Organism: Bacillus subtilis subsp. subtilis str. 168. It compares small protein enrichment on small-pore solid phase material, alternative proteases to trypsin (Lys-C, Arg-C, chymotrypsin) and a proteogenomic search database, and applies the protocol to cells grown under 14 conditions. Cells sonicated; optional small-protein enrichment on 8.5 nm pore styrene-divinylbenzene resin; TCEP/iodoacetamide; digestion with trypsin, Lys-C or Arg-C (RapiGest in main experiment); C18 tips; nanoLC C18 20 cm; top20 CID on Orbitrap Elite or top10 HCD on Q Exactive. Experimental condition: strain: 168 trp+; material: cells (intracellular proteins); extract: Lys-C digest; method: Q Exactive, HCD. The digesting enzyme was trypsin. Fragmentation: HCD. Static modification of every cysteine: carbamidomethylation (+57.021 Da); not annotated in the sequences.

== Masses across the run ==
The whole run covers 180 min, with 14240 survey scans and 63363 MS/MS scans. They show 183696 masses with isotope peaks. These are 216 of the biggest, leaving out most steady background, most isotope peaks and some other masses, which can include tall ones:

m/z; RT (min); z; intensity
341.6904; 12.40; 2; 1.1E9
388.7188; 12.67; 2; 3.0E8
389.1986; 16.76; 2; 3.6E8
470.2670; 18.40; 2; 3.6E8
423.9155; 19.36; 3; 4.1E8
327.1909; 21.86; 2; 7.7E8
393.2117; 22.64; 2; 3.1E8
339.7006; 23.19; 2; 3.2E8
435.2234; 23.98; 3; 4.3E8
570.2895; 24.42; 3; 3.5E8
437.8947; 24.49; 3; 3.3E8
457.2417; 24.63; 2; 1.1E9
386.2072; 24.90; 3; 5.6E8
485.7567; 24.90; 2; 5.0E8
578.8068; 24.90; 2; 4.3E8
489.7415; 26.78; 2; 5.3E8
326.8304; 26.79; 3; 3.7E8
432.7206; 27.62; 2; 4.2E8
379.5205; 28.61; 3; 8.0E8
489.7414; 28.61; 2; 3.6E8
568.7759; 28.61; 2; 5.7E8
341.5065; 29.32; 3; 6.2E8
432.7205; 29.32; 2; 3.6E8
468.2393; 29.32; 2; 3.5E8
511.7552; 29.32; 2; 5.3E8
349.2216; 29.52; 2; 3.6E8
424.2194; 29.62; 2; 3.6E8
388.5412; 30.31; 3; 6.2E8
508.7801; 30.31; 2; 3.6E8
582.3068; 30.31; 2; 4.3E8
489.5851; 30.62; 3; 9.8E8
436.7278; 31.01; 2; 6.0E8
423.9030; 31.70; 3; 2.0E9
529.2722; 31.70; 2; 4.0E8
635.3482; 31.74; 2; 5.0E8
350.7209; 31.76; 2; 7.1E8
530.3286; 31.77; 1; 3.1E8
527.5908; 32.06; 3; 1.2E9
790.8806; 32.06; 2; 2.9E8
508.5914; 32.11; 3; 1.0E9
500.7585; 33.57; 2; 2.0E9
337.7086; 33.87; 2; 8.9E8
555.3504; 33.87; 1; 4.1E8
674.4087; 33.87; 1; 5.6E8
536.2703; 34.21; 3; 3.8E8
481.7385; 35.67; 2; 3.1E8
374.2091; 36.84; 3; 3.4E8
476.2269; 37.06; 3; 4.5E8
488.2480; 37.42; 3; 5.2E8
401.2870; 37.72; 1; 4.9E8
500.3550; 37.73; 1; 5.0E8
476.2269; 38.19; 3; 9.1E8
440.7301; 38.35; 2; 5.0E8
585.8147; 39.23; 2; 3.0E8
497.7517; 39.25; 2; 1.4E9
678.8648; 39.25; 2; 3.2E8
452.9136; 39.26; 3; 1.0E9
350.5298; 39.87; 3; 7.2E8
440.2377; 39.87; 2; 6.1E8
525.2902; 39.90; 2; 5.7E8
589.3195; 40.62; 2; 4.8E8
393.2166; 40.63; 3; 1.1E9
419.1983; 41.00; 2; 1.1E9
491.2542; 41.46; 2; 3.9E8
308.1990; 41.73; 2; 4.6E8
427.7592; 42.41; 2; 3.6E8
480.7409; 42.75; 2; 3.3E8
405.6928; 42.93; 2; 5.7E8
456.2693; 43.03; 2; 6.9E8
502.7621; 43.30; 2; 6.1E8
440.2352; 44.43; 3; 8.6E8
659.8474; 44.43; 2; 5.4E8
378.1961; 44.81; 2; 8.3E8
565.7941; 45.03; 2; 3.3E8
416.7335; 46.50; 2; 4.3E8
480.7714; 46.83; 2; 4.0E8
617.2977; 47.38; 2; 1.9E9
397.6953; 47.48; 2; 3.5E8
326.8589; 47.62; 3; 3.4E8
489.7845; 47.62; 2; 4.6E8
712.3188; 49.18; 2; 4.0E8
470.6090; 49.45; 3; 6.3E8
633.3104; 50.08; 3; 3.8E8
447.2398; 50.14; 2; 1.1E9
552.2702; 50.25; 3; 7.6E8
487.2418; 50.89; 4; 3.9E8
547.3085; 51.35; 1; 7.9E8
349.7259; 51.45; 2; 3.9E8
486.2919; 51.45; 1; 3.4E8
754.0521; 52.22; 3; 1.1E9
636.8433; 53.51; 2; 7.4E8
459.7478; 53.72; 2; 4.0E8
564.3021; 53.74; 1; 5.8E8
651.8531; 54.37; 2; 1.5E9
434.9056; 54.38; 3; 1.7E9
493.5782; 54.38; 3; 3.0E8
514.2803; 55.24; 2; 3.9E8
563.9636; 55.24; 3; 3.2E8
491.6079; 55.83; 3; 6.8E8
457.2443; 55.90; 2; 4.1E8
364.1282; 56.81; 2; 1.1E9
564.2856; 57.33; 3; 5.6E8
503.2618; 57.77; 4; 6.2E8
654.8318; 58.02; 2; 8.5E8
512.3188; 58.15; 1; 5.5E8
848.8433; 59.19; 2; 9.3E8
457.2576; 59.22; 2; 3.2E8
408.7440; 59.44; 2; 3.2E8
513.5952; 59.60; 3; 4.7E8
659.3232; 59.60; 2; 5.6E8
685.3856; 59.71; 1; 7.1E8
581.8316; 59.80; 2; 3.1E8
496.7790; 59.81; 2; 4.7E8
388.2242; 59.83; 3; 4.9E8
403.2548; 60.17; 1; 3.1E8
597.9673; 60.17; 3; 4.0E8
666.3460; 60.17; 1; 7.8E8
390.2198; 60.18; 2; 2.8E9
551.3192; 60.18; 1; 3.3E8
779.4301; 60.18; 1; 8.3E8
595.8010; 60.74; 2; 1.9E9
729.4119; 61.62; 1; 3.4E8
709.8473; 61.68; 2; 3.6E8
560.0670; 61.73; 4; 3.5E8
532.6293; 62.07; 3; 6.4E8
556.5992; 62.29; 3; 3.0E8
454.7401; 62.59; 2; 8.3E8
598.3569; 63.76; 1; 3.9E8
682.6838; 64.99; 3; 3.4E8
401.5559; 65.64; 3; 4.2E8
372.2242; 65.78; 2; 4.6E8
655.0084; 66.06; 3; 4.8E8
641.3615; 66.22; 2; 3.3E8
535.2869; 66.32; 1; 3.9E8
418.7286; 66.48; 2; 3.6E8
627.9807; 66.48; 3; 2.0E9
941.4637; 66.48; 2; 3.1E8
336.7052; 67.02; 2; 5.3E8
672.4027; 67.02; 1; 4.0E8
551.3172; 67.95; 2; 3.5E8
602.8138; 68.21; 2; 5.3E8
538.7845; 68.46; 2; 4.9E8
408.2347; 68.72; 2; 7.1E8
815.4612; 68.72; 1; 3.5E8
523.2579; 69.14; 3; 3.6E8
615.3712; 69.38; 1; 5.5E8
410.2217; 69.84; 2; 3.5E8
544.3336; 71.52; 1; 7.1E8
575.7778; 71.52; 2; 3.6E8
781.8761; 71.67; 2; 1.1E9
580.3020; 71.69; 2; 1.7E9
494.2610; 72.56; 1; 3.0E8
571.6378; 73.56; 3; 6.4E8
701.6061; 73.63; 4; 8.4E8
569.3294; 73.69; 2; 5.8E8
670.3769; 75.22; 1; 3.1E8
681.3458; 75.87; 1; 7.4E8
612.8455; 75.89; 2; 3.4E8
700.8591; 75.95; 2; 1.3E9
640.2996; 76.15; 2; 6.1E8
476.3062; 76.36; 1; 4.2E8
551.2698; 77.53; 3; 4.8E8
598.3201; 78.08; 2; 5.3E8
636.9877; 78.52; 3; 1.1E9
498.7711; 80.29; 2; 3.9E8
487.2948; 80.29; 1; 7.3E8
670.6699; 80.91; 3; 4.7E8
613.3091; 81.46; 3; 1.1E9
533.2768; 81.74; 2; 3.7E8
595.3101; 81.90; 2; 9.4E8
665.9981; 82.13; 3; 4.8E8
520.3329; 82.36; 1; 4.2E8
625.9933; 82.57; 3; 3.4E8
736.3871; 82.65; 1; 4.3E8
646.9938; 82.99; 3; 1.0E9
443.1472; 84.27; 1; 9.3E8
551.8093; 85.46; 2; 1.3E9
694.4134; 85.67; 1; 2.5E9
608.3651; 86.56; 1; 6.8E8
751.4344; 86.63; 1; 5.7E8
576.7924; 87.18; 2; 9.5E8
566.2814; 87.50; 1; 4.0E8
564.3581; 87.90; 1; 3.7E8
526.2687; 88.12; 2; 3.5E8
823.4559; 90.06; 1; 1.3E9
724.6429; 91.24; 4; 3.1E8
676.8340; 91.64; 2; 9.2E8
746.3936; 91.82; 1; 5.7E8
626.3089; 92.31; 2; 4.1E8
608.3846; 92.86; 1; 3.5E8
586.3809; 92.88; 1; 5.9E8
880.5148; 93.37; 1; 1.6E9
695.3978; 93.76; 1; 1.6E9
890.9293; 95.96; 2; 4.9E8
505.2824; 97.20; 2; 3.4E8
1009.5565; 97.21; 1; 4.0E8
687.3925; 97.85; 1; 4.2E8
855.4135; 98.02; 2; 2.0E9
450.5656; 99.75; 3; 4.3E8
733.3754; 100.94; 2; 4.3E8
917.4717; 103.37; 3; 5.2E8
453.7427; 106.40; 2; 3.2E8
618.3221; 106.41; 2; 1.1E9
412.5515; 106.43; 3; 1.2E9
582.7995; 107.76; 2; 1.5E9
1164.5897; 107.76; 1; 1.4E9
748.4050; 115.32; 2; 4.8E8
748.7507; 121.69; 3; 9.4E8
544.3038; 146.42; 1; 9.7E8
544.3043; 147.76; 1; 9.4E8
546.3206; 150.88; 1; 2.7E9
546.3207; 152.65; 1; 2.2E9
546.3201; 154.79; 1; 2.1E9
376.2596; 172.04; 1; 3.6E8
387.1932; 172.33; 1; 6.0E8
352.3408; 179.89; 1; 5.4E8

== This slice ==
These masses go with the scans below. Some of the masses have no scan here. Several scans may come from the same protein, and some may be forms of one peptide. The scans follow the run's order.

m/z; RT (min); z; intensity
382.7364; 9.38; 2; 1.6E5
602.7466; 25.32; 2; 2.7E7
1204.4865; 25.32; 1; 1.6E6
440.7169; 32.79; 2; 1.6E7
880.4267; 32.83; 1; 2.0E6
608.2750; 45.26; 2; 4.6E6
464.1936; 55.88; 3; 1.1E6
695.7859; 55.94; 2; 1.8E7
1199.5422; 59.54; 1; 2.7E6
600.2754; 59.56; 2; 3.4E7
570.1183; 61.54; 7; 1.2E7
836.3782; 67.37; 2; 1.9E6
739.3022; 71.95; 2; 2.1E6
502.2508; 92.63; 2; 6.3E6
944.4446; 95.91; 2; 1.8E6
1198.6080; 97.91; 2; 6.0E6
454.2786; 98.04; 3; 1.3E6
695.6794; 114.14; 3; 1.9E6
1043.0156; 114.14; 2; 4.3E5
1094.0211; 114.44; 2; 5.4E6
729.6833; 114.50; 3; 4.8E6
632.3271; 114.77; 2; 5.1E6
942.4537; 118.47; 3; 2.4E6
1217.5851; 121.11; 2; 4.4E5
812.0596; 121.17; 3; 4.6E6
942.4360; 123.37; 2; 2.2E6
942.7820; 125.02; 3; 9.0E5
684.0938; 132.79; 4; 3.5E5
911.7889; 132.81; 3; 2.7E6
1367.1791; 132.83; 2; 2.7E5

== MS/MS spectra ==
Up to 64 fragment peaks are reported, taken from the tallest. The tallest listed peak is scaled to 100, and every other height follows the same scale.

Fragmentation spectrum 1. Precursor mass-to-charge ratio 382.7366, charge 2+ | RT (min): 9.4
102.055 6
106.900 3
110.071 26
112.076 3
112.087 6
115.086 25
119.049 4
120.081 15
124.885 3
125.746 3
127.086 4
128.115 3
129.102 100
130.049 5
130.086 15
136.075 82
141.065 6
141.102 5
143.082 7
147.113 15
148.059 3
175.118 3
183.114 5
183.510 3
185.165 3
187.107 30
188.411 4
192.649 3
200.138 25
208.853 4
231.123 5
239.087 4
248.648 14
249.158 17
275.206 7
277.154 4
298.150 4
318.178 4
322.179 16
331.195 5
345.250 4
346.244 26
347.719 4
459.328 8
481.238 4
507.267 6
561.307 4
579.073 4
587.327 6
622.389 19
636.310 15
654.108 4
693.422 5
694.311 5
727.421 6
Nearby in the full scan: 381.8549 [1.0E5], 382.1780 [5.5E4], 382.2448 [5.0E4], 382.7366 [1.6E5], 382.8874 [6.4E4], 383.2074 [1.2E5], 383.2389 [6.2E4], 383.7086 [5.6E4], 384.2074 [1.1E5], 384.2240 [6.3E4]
Annotation:
147.113: y1+
275.206: y2+
346.244: y3+
459.328: y4+
622.389: y5+
693.422: y6+
143.082: b2+
129.102: y1-H2O+
130.086: y1-NH3+
115.086: a2+
136.075: Y immonium
Assignment: AAYIAKK - near certain
Protein: Glyceraldehyde-3-phosphate dehydrogenase 1 (gapA, P09124)

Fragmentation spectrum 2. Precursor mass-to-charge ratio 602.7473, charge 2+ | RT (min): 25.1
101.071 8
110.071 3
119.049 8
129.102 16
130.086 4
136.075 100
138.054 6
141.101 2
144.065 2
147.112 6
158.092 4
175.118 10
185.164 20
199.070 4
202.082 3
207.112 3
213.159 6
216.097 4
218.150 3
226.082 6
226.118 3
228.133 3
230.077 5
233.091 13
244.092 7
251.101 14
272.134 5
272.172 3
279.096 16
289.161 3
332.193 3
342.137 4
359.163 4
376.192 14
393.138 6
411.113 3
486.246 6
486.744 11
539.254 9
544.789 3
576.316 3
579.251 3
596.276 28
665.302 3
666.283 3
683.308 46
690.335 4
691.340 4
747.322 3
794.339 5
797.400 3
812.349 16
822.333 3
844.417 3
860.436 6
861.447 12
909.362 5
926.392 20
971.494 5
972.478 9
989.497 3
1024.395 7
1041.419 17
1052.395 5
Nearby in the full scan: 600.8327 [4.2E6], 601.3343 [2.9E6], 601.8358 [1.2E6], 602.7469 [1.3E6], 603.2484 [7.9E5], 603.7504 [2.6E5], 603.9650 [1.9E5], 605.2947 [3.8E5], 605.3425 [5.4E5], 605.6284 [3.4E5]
Annotation:
175.118: y1+
289.161: y2+
376.192: y3+
539.254: y4+
596.276: y5+
683.308: y6+
812.349: y7+
926.392: y8+
1041.419: y9+
279.096: b2+
393.138: b3+
158.092: y1-NH3+
272.134: y2-NH3+
359.163: y3-NH3+
579.251: y5-NH3+
665.302: y6-H2O+
666.283: y6-NH3+
794.339: y7-H2O+
909.362: y8-NH3+
1024.395: y9-NH3+
251.101: a2+
202.082: internal SN
216.097: internal NE-CO
226.082: internal NE-H2O
230.077: internal DN
244.092: internal NE
136.075: Y immonium
Assignment: YDNESGYSNR - near certain
Protein: Glyceraldehyde-3-phosphate dehydrogenase 1 (gapA, P09124)

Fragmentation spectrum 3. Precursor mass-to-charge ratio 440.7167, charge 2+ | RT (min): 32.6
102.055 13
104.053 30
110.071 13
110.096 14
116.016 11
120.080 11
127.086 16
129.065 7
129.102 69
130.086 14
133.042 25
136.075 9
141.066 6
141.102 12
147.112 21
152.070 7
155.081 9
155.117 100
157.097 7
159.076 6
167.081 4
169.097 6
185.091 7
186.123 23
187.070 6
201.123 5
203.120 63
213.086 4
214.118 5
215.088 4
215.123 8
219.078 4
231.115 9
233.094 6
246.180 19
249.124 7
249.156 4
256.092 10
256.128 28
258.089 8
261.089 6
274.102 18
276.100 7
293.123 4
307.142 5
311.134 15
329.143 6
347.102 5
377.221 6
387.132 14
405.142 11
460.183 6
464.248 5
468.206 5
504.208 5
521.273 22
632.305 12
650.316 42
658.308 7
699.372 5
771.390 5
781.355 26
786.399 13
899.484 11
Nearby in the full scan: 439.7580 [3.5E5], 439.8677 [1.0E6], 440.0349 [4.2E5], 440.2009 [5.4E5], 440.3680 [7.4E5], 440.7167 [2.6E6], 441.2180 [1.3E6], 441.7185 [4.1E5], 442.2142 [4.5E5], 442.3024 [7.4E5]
Annotation:
147.112: y1+
246.180: y2+
377.221: y3+
464.248: y4+
521.273: y5+
650.316: y6+
781.355: y7+
231.115: b2+
504.208: b5+
129.102: y1-H2O+
130.086: y1-NH3+
632.305: y6-H2O+
203.120: a2+
256.092: internal EGS-H2O
258.089: internal GSM-H2O
274.102: internal EGS
276.100: internal GSM
405.142: internal MEGS
102.055: E immonium
104.053: M immonium
Assignment: VMEGSMVK - near certain
Protein: Glyceraldehyde-3-phosphate dehydrogenase 1 (gapA, P09124)

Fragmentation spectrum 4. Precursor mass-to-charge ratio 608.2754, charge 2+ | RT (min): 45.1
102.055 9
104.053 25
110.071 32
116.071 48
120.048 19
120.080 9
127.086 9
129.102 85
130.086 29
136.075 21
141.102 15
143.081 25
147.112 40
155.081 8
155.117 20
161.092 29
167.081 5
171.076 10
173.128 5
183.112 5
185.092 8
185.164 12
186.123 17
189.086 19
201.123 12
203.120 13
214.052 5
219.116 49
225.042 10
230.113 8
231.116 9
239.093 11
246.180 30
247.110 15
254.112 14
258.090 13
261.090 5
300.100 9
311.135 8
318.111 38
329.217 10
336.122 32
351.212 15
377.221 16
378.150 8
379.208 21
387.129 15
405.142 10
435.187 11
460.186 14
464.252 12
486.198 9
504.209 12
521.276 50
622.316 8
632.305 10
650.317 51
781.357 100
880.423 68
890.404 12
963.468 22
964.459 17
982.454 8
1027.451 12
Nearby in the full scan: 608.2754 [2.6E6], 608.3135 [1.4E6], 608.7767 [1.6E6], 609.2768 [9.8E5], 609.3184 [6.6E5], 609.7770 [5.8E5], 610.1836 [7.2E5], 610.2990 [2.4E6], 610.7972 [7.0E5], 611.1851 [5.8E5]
Against scan 3, this peptide measures about 335.12 Da heavier. Shared peaks include that scan's y1+, y2+, y3+, y4+, y5+, y6+ and y7+.
Annotation:
147.112: y1+
246.180: y2+
377.221: y3+
464.252: y4+
521.276: y5+
650.317: y6+
781.357: y7+
880.423: y8+
1027.451: y9+
189.086: b2+
336.122: b3+
435.187: b4+
129.102: y1-H2O+
130.086: y1-NH3+
632.305: y6-H2O+
963.468: y9-CH4SO+
171.076: b2-H2O+
318.111: b3-H2O+
161.092: a2+
203.120: internal VM-CO
219.116: internal M[Oxidation]V-CO
231.116: internal VM
247.110: internal M[Oxidation]V
261.090: internal ME
378.150: internal M[Oxidation]VM
405.142: internal MEGS
102.055: E immonium
104.053: M immonium
Assignment: STM[Oxidation]VMEGSMVK - near certain
Protein: Glyceraldehyde-3-phosphate dehydrogenase 1 (gapA, P09124)

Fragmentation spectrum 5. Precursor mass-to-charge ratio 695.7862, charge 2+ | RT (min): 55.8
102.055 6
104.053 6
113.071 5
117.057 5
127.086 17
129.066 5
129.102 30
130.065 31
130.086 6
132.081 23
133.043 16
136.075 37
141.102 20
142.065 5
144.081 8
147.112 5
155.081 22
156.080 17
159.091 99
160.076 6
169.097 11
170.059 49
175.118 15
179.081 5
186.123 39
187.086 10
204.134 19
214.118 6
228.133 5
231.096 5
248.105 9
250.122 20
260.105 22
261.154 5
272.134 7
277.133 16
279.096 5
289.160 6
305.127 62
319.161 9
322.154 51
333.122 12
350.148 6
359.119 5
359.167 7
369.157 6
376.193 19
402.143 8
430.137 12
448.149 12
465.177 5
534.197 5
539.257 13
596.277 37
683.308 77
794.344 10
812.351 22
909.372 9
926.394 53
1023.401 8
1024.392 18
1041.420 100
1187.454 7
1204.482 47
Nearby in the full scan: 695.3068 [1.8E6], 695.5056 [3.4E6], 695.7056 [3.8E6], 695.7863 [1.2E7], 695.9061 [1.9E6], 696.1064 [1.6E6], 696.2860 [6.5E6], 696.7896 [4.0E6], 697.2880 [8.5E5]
Relative to scan 2, this peptide measures about 186.08 Da heavier. Shared peaks include that scan's y2+, y3+, y4+, y5+, y6+, y7+, y8+ and y9+. Shifted by that mass: scan 2's b2+ to 465.177 (b3+ here).
Annotation:
175.118: y1+
289.160: y2+
376.193: y3+
539.257: y4+
596.277: y5+
683.308: y6+
812.351: y7+
926.394: y8+
1041.420: y9+
1204.482: y10+
350.148: b2+
465.177: b3+
272.134: y2-NH3+
359.167: y3-NH3+
794.344: y7-H2O+
909.372: y8-NH3+
1023.401: y9-H2O+
1024.392: y9-NH3+
1187.454: y10-NH3+
322.154: a2+
279.096: internal YD
359.119: internal DNE
102.055: E immonium
136.075: Y immonium
159.091: W immonium
Assignment: WYDNESGYSNR - near certain
Protein: Glyceraldehyde-3-phosphate dehydrogenase 1 (gapA, P09124)

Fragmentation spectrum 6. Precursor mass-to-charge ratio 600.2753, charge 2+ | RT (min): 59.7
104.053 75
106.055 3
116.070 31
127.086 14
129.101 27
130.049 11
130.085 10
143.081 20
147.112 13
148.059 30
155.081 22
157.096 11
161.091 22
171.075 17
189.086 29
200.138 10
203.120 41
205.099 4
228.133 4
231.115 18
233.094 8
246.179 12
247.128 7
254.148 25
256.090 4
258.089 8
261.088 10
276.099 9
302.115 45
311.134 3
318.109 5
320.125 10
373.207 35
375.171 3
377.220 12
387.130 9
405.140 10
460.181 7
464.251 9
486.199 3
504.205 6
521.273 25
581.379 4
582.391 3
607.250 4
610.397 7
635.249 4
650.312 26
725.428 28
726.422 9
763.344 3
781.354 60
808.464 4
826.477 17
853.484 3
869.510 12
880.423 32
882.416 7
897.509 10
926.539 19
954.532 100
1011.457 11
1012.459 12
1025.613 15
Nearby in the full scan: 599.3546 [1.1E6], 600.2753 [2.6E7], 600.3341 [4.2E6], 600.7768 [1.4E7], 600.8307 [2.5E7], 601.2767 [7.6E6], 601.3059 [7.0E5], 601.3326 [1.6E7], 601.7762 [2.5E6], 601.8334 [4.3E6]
Compared with scan 4, the neutral mass is about 16.00 Da lighter. Shared peaks include scan 4's y1+, y2+, y3+, y4+, y5+, y6+, y7+ and y8+. Shifted by that mass: that scan's b3+ to 320.125, y9+ to 1011.457.
Annotation:
147.112: y1+
246.179: y2+
377.220: y3+
464.251: y4+
521.273: y5+
650.312: y6+
781.354: y7+
880.423: y8+
1011.457: y9+
189.086: b2+
320.125: b3+
129.101: y1-H2O+
130.085: y1-NH3+
763.344: y7-H2O+
171.075: b2-H2O+
302.115: b3-H2O+
161.091: a2+
258.089: internal GSM-H2O
276.099: internal GSM
318.109: internal MEG
375.171: internal GSMV
405.140: internal MEGS
104.053: M immonium
1012.459: y9+ isotope
Assignment: STMVMEGSMVK - near certain
Protein: Glyceraldehyde-3-phosphate dehydrogenase 1 (gapA, P09124)

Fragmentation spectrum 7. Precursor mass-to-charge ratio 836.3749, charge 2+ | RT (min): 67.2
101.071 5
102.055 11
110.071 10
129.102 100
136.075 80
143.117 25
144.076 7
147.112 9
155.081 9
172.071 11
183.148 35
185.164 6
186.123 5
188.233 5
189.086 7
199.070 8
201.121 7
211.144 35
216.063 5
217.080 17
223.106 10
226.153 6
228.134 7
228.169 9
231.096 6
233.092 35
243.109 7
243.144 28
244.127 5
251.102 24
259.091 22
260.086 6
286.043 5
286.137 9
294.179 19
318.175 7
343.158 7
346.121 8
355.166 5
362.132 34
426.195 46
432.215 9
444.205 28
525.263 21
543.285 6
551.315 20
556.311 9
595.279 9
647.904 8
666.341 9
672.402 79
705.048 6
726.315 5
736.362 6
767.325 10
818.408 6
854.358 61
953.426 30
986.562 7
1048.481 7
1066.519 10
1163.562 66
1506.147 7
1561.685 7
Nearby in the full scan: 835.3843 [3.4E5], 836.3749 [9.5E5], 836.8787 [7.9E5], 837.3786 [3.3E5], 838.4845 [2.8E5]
Annotation:
147.112: y1+
318.175: y3+
432.215: y4+
595.279: y5+
767.325: y7+
854.358: y8+
953.426: y9+
1066.519: y10+
1163.562: y11+
251.102: b2+
129.102: y1-H2O+
243.144: y2-H2O+
244.127: y2-NH3+
233.092: b2-H2O+
362.132: b3-H2O+
223.106: a2+
260.086: internal SGD
346.121: internal SEE
102.055: E immonium
136.075: Y immonium
Assignment: YSEEPLVSGDYNGNK - near certain
Protein: Glyceraldehyde-3-phosphate dehydrogenase 1 (gapA, P09124)

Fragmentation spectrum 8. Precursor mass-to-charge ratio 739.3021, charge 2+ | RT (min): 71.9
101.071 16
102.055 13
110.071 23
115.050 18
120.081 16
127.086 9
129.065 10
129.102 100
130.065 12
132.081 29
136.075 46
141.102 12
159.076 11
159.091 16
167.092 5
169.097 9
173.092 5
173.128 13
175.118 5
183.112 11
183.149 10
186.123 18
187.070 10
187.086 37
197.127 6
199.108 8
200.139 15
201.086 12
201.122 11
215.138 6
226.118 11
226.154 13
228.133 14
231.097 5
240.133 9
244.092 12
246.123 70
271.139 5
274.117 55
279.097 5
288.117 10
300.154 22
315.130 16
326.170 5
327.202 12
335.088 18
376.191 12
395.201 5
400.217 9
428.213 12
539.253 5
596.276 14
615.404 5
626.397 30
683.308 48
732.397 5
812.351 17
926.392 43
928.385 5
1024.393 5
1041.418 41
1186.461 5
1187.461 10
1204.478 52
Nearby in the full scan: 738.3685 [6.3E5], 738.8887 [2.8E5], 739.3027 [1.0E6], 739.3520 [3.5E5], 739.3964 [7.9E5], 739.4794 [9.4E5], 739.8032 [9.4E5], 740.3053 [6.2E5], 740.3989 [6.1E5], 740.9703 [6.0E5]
Compared with scan 5, this peptide measures about 87.03 Da heavier. The peaks in common include that scan's y3+, y4+, y5+, y6+, y7+, y8+, y9+ and y10+.
Annotation:
175.118: y1+
376.191: y3+
539.253: y4+
596.276: y5+
683.308: y6+
812.351: y7+
926.392: y8+
1041.418: y9+
1204.478: y10+
274.117: b2+
1024.393: y9-NH3+
1186.461: y10-H2O+
1187.461: y10-NH3+
246.123: a2+
102.055: E immonium
136.075: Y immonium
159.091: W immonium
Assignment: SWYDNESGYSNR - near certain
Protein: Glyceraldehyde-3-phosphate dehydrogenase 1 (gapA, P09124)

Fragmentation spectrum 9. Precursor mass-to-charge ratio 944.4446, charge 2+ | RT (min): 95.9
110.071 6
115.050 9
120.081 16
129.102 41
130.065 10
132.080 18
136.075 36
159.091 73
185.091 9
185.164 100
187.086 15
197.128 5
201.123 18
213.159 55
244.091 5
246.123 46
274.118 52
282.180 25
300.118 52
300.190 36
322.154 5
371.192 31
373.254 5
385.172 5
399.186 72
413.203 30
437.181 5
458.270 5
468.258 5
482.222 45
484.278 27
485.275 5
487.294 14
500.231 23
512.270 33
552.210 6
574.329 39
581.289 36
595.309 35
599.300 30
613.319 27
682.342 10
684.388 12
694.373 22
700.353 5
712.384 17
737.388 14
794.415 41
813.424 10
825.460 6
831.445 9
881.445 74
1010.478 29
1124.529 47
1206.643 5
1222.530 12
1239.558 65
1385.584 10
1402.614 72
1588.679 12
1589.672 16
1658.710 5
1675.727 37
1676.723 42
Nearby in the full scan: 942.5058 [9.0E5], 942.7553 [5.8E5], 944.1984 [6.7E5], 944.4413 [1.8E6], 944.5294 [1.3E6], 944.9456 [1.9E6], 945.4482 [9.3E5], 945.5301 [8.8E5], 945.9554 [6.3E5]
Annotation:
373.254: y3+
487.294: y4+
574.329: y5+
737.388: y6+
794.415: y7+
881.445: y8+
1010.478: y9+
1124.529: y10+
1239.558: y11+
1402.614: y12+
1588.679: y13+
1675.727: y14+
213.159: b2+
300.190: b3+
1222.530: y11-NH3+
1385.584: y12-NH3+
1658.710: y14-NH3+
282.180: b3-H2O+
468.258: b4-H2O+
185.164: a2+
201.123: internal IS
244.091: internal NE
246.123: internal SW-CO
274.118: internal SW
437.181: internal SWY
552.210: internal SWYD
136.075: Y immonium
159.091: W immonium
1589.672: y13+ isotope
1676.723: y14+ isotope
Assignment: VISWYDNESGYSNRVV - near certain
Protein: Glyceraldehyde-3-phosphate dehydrogenase 1 (gapA, P09124)

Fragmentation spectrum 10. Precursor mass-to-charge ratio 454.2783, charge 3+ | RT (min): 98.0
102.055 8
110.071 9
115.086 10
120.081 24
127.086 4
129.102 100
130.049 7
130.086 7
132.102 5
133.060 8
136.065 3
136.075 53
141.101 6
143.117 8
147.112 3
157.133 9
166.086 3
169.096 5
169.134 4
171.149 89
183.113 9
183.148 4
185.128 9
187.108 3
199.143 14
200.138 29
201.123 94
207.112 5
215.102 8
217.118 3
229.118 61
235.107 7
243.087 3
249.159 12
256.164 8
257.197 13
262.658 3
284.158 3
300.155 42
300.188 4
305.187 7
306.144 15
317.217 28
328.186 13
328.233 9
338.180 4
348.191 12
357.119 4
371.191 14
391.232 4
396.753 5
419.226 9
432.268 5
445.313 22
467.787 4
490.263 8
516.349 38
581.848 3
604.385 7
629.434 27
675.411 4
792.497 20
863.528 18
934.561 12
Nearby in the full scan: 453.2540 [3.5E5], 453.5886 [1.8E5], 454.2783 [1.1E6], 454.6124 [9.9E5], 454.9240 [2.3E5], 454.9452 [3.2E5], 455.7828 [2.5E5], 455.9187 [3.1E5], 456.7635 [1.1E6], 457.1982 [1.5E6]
Annotation:
132.102: y1+
317.217: y3+
445.313: y4+
516.349: y5+
629.434: y6+
792.497: y7+
396.753: y7++
863.528: y8+
432.268: y8++
934.561: y9+
467.787: y9++
581.848: y11++
199.143: b2+
300.188: y3-NH3+
171.149: a2+
256.164: internal LAA
300.155: internal DLA
306.144: internal AAY
328.186: internal VDL
328.233: internal AKK
348.191: internal AYI
371.191: internal DLAA
419.226: internal LAAY
136.075: Y immonium
Assignment: VVDLAAYIAKKGL - near certain
Protein: Glyceraldehyde-3-phosphate dehydrogenase 1 (gapA, P09124)

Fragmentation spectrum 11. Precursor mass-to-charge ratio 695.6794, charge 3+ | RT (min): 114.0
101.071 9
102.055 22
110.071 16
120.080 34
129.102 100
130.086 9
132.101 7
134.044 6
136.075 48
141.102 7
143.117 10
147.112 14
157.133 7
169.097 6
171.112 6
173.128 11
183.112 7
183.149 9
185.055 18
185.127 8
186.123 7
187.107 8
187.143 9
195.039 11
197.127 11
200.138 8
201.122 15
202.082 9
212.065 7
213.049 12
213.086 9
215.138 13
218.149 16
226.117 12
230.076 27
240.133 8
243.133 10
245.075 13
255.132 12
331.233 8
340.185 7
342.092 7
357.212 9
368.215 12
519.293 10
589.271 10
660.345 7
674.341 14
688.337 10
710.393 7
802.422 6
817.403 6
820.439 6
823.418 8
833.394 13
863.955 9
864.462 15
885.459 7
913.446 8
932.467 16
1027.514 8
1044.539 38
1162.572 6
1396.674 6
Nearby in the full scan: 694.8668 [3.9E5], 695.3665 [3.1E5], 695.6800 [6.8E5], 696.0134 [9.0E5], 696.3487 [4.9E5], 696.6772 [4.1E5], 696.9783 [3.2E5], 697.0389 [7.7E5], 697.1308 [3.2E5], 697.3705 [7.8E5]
Annotation:
147.112: y1+
218.149: y2+
331.233: y3+
710.393: y13++
820.439: y15++
863.955: y16++
230.076: b2+
129.102: y1-H2O+
130.086: y1-NH3+
200.138: y2-H2O+
201.122: y2-NH3+
212.065: b2-H2O+
213.049: b2-NH3+
342.092: b3-NH3+
202.082: a2+
102.055: E immonium
136.075: Y immonium
864.462: y16++ isotope
Assignment: DNESGYSNRVVDLAAYIAK - very likely
Protein: Glyceraldehyde-3-phosphate dehydrogenase 1 (gapA, P09124)

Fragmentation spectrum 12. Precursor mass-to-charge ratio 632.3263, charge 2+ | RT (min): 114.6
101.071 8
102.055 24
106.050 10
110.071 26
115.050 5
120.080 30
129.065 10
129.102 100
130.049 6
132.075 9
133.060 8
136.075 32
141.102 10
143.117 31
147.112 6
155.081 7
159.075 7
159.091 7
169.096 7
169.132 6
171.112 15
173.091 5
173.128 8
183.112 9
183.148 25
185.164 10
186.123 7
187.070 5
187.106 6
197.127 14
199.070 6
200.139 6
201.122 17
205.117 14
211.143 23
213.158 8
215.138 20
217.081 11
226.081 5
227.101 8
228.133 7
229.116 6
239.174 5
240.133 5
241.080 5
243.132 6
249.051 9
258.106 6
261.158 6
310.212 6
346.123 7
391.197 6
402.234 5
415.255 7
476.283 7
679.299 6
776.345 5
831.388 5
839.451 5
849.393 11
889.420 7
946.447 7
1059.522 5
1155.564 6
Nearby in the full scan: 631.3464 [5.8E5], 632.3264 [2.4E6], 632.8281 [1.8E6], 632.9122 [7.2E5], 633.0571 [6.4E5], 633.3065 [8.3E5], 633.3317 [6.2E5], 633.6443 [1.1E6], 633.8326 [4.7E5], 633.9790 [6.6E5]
Annotation:
106.050: y1+
205.117: y2+
415.255: y4+
171.112: b2+
849.393: b8+
946.447: b9+
1059.522: b10+
187.106: y2-H2O+
831.388: b8-H2O+
143.117: a2+
102.055: E immonium
136.075: Y immonium
Assignment: GILGYSEEPLVS - likely
Protein: Glyceraldehyde-3-phosphate dehydrogenase 1 (gapA, P09124), if the peptide is right

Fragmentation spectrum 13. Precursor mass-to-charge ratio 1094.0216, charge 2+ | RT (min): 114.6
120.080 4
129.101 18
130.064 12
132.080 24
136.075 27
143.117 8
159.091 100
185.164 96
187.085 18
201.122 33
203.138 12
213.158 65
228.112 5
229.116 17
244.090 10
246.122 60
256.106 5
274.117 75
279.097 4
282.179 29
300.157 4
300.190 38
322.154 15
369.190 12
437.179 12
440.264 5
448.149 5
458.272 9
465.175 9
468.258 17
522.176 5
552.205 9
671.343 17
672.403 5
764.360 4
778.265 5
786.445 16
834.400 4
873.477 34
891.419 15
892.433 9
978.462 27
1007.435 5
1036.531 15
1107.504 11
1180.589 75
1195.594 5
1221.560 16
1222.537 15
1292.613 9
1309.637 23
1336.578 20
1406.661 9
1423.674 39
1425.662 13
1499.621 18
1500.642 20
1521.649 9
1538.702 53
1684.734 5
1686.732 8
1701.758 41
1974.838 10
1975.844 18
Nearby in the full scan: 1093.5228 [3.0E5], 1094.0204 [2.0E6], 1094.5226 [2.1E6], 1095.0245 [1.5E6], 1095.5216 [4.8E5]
Relative to scan 9, this peptide measures about 299.15 Da heavier. Recurring here: scan 9's b2+ and b3+. Moved by the same mass: scan 9's y3+ to 672.403 (y6+ here), y4+ to 786.445 (y7+ here), y5+ to 873.477 (y8+ here), y6+ to 1036.531 (y9+ here), y8+ to 1180.589 (y11+ here).
Annotation:
203.138: y2+
672.403: y6+
786.445: y7+
873.477: y8+
1036.531: y9+
1180.589: y11+
1309.637: y12+
1423.674: y13+
1538.702: y14+
1701.758: y15+
213.158: b2+
300.190: b3+
764.360: b6+
1007.435: b8+
300.157: y3-H2O+
1292.613: y12-NH3+
1406.661: y13-NH3+
1521.649: y14-NH3+
1684.734: y15-NH3+
282.179: b3-H2O+
468.258: b4-H2O+
185.164: a2+
201.122: internal IS
229.116: internal DL
244.090: internal NE
246.122: internal SW-CO
256.106: internal SW-H2O
274.117: internal SW
279.097: internal YD
437.179: internal SWY
465.175: internal WYD
522.176: internal YDNE
552.205: internal SWYD
136.075: Y immonium
159.091: W immonium
Assignment: VISWYDNESGYSNRVVDLA - near certain
Protein: Glyceraldehyde-3-phosphate dehydrogenase 1 (gapA, P09124)

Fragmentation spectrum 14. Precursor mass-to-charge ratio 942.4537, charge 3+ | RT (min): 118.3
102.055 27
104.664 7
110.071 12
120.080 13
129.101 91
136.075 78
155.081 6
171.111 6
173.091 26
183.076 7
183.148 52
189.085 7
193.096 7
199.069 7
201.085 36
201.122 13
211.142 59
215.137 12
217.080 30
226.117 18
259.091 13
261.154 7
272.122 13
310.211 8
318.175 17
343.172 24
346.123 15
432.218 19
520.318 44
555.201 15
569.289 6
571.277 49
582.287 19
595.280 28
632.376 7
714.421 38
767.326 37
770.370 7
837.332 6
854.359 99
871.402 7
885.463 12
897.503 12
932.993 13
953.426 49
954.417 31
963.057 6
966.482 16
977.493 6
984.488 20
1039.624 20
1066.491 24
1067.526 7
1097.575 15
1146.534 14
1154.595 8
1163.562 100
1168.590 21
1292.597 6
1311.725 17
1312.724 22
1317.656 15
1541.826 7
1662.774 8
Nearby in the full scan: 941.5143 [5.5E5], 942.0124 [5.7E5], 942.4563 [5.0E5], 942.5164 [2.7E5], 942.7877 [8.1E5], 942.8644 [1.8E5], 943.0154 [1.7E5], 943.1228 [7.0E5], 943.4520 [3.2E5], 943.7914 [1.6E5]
Against scan 7, the neutral mass is about 1153.60 Da heavier. Recurring here: scan 7's y3+, y4+, y5+, y7+, y8+, y9+ and y11+.
Annotation:
261.154: y2+
318.175: y3+
432.218: y4+
595.280: y5+
767.326: y7+
854.359: y8+
953.426: y9+
1163.562: y11+
582.287: y11++
1292.597: y12+
201.085: b2+
272.122: b3+
871.402: b9+
984.488: b10+
1097.575: b11+
1154.595: b12+
1317.656: b13+
1662.774: b16+
129.101: y1-H2O+
837.332: y8-NH3+
1146.534: y11-NH3+
183.076: b2-H2O+
555.201: b6-H2O+
966.482: b10-H2O+
569.289: b12-NH3++
977.493: b19-H2O++
102.055: a1+
173.091: a2+
171.111: internal GI
183.148: internal PL-CO
189.085: internal SE-CO
199.069: internal SE-H2O
211.142: internal PL
217.080: internal SE
259.091: internal EE
310.211: internal PLV
346.123: internal SEE
136.075: Y immonium
Assignment: EAAEGDLKGILGYSEEPLVSGDYNGNK - near certain
Protein: Glyceraldehyde-3-phosphate dehydrogenase 1 (gapA, P09124)

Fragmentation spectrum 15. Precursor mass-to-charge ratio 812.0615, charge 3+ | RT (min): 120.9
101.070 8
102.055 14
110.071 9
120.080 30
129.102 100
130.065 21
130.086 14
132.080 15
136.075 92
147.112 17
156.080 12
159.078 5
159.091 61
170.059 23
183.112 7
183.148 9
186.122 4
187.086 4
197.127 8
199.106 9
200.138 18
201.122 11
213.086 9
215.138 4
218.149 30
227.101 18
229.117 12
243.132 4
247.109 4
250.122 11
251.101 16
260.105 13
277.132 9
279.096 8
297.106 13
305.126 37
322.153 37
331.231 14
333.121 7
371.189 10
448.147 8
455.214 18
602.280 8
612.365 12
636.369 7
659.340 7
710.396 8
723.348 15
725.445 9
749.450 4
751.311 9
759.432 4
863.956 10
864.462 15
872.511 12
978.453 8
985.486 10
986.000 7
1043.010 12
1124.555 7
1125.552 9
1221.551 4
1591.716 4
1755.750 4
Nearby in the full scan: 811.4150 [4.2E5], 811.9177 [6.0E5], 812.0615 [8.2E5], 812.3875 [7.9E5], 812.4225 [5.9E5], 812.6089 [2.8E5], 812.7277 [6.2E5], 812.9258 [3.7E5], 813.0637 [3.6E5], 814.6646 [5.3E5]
Against scan 11, the neutral mass is about 349.15 Da heavier. The peaks in common include that scan's y1+, y2+, y3+, y13++ and y16++.
Annotation:
147.112: y1+
218.149: y2+
331.231: y3+
636.369: y6+
749.450: y7+
710.396: y13++
863.956: y16++
985.486: y18++
1043.010: y19++
1124.555: y20++
129.102: y1-H2O+
130.086: y1-NH3+
200.138: y2-H2O+
201.122: y2-NH3+
322.153: a2+
371.189: internal DLAA
102.055: E immonium
136.075: Y immonium
159.091: W immonium
864.462: y16++ isotope
Assignment: WYDNESGYSNRVVDLAAYIAK - near certain
Protein: Glyceraldehyde-3-phosphate dehydrogenase 1 (gapA, P09124)

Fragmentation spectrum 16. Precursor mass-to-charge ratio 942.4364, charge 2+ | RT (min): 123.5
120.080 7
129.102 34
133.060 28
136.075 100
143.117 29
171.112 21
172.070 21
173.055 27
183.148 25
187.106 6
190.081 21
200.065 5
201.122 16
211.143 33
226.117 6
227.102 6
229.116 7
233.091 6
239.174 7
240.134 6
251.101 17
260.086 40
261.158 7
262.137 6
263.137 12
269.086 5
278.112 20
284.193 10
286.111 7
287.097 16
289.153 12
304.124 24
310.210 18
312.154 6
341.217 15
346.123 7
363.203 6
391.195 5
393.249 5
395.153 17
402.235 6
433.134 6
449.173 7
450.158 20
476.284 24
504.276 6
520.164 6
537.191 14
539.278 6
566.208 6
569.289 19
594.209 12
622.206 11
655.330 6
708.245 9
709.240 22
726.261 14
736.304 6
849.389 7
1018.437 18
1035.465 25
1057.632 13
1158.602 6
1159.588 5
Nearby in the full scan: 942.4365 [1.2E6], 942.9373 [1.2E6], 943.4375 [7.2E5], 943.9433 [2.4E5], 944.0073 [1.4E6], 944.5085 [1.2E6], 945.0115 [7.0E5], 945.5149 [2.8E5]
Annotation:
133.060: y1+
190.081: y2+
304.124: y3+
726.261: y7+
1035.465: y10+
171.112: b2+
284.193: b3+
341.217: b4+
504.276: b5+
849.389: b8+
1158.602: b11+
172.070: y2-H2O+
173.055: y2-NH3+
286.111: y3-H2O+
287.097: y3-NH3+
449.173: y4-H2O+
450.158: y4-NH3+
622.206: y6-NH3+
708.245: y7-H2O+
709.240: y7-NH3+
1018.437: y10-NH3+
143.117: a2+
476.284: a5+
183.148: internal PL-CO
187.106: internal VS
211.143: internal PL
227.102: internal EP
233.091: internal YS-H2O
251.101: internal YS
260.086: internal SGD
278.112: internal YN
310.210: internal PLV
346.123: internal SEE
569.289: internal PLVSGD
136.075: Y immonium
Assignment: GILGYSEEPLVSGDYNGN - near certain
Protein: Glyceraldehyde-3-phosphate dehydrogenase 1 (gapA, P09124)

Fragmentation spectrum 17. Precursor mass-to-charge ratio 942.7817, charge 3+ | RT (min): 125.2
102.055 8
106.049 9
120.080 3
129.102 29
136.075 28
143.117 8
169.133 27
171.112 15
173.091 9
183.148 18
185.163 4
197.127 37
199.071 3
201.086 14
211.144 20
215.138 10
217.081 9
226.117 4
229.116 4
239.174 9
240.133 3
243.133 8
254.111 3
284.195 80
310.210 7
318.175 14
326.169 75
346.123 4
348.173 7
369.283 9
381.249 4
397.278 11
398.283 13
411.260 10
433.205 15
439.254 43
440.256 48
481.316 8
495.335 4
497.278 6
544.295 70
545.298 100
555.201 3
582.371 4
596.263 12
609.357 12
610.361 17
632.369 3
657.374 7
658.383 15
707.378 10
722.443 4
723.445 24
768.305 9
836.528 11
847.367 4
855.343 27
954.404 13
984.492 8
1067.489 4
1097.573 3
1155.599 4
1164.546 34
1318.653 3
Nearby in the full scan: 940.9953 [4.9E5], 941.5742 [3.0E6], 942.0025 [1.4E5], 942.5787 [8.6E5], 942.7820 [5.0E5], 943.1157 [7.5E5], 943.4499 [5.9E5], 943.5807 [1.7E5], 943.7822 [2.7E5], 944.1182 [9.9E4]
Against scan 14, the neutral mass is about 0.98 Da heavier. Recurring here: that scan's b2+, b10+, b11+ and y3+. Moved by the same mass: scan 14's y4+ to 433.205, y5+ to 596.263, y7+ to 768.305, y8+ to 855.343, y9+ to 954.404.
Annotation:
318.175: y3+
433.205: y4+
596.263: y5+
768.305: y7+
855.343: y8+
954.404: y9+
1067.489: y10+
1164.546: y11+
201.086: b2+
984.492: b10+
1097.573: b11+
129.102: y1-H2O+
254.111: b3-H2O+
555.201: b6-H2O+
102.055: a1+
173.091: a2+
136.075: Y immonium
Assignment: EAAEGDLKGILGYSEEPLVSGDYN[Deamidated]GNK - very likely
Protein: Glyceraldehyde-3-phosphate dehydrogenase 1 (gapA, P09124)

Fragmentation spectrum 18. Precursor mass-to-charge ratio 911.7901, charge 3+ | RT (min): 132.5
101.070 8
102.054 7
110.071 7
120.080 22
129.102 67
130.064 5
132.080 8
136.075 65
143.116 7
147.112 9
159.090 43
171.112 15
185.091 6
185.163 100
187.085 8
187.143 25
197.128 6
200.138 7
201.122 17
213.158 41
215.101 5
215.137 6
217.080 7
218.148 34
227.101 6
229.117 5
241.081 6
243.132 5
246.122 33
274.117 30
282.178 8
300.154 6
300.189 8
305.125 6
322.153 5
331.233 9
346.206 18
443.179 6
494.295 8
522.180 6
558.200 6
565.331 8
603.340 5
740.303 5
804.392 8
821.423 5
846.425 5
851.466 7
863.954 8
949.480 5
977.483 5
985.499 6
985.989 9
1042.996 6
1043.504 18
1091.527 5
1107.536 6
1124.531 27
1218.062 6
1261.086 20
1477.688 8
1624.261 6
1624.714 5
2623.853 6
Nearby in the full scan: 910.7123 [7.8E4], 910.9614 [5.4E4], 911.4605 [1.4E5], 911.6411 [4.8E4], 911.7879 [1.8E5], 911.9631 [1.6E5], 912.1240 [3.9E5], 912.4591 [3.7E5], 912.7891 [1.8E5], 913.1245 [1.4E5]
Relative to scan 15, this peptide measures about 299.19 Da heavier. Recurring here: scan 15's y1+, y2+, y3+, y16++, y18++, y19++ and y20++.
Annotation:
147.112: y1+
218.148: y2+
331.233: y3+
494.295: y4+
565.331: y5+
863.954: y16++
985.499: y18++
1042.996: y19++
1124.531: y20++
1261.086: y22++
213.158: b2+
300.189: b3+
129.102: y1-H2O+
200.138: y2-H2O+
201.122: y2-NH3+
282.178: b3-H2O+
185.163: a2+
215.101: internal VD
217.080: internal ES
229.117: internal DL
246.122: internal SW-CO
274.117: internal SW
300.154: internal DLA
522.180: internal YDNE
102.054: E immonium
136.075: Y immonium
159.090: W immonium
Assignment: VISWYDNESGYSNRVVDLAAYIAK - very likely
Protein: Glyceraldehyde-3-phosphate dehydrogenase 1 (gapA, P09124)

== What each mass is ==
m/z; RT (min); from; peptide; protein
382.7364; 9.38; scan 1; AAYIAKK; gapA
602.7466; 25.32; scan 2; YDNESGYSNR; gapA
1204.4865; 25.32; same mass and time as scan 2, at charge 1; YDNESGYSNR; gapA
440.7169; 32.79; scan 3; VMEGSMVK; gapA
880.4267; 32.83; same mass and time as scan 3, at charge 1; VMEGSMVK; gapA
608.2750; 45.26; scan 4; STM[Oxidation]VMEGSMVK; gapA
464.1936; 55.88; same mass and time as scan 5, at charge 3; WYDNESGYSNR; gapA
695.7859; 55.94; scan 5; WYDNESGYSNR; gapA
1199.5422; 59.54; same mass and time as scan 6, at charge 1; STMVMEGSMVK; gapA
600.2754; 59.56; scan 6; STMVMEGSMVK; gapA
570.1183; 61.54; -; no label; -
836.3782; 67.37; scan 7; YSEEPLVSGDYNGNK; gapA
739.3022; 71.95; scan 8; SWYDNESGYSNR; gapA
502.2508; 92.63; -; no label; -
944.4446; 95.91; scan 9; VISWYDNESGYSNRVV; gapA
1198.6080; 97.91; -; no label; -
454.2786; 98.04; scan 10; VVDLAAYIAKKGL; gapA
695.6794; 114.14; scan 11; DNESGYSNRVVDLAAYIAK; gapA
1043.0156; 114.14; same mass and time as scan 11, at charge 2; DNESGYSNRVVDLAAYIAK; gapA
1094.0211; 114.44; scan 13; VISWYDNESGYSNRVVDLA; gapA
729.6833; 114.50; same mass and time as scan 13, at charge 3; VISWYDNESGYSNRVVDLA; gapA
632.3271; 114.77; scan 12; GILGYSEEPLVS (uncertain); gapA, if the peptide is right
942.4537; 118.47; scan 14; EAAEGDLKGILGYSEEPLVSGDYNGNK; gapA
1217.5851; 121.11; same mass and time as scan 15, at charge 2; WYDNESGYSNRVVDLAAYIAK; gapA
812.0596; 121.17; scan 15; WYDNESGYSNRVVDLAAYIAK; gapA
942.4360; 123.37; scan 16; GILGYSEEPLVSGDYNGN; gapA
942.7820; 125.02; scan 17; EAAEGDLKGILGYSEEPLVSGDYN[Deamidated]GNK; gapA
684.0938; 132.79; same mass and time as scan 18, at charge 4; VISWYDNESGYSNRVVDLAAYIAK; gapA
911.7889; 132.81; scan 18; VISWYDNESGYSNRVVDLAAYIAK; gapA
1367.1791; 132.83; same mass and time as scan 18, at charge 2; VISWYDNESGYSNRVVDLAAYIAK; gapA

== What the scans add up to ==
- Scans 1, 2, 3, 4, 5, 6, 7, 8, 9, 10, 11, 13, 14, 15, 16, 17 and 18: 15 peptides of Glyceraldehyde-3-phosphate dehydrogenase 1 (gapA, P09124). These scans cover residues 263-289 and 298-335 of its 335 residues. Scan 12 may belong here too.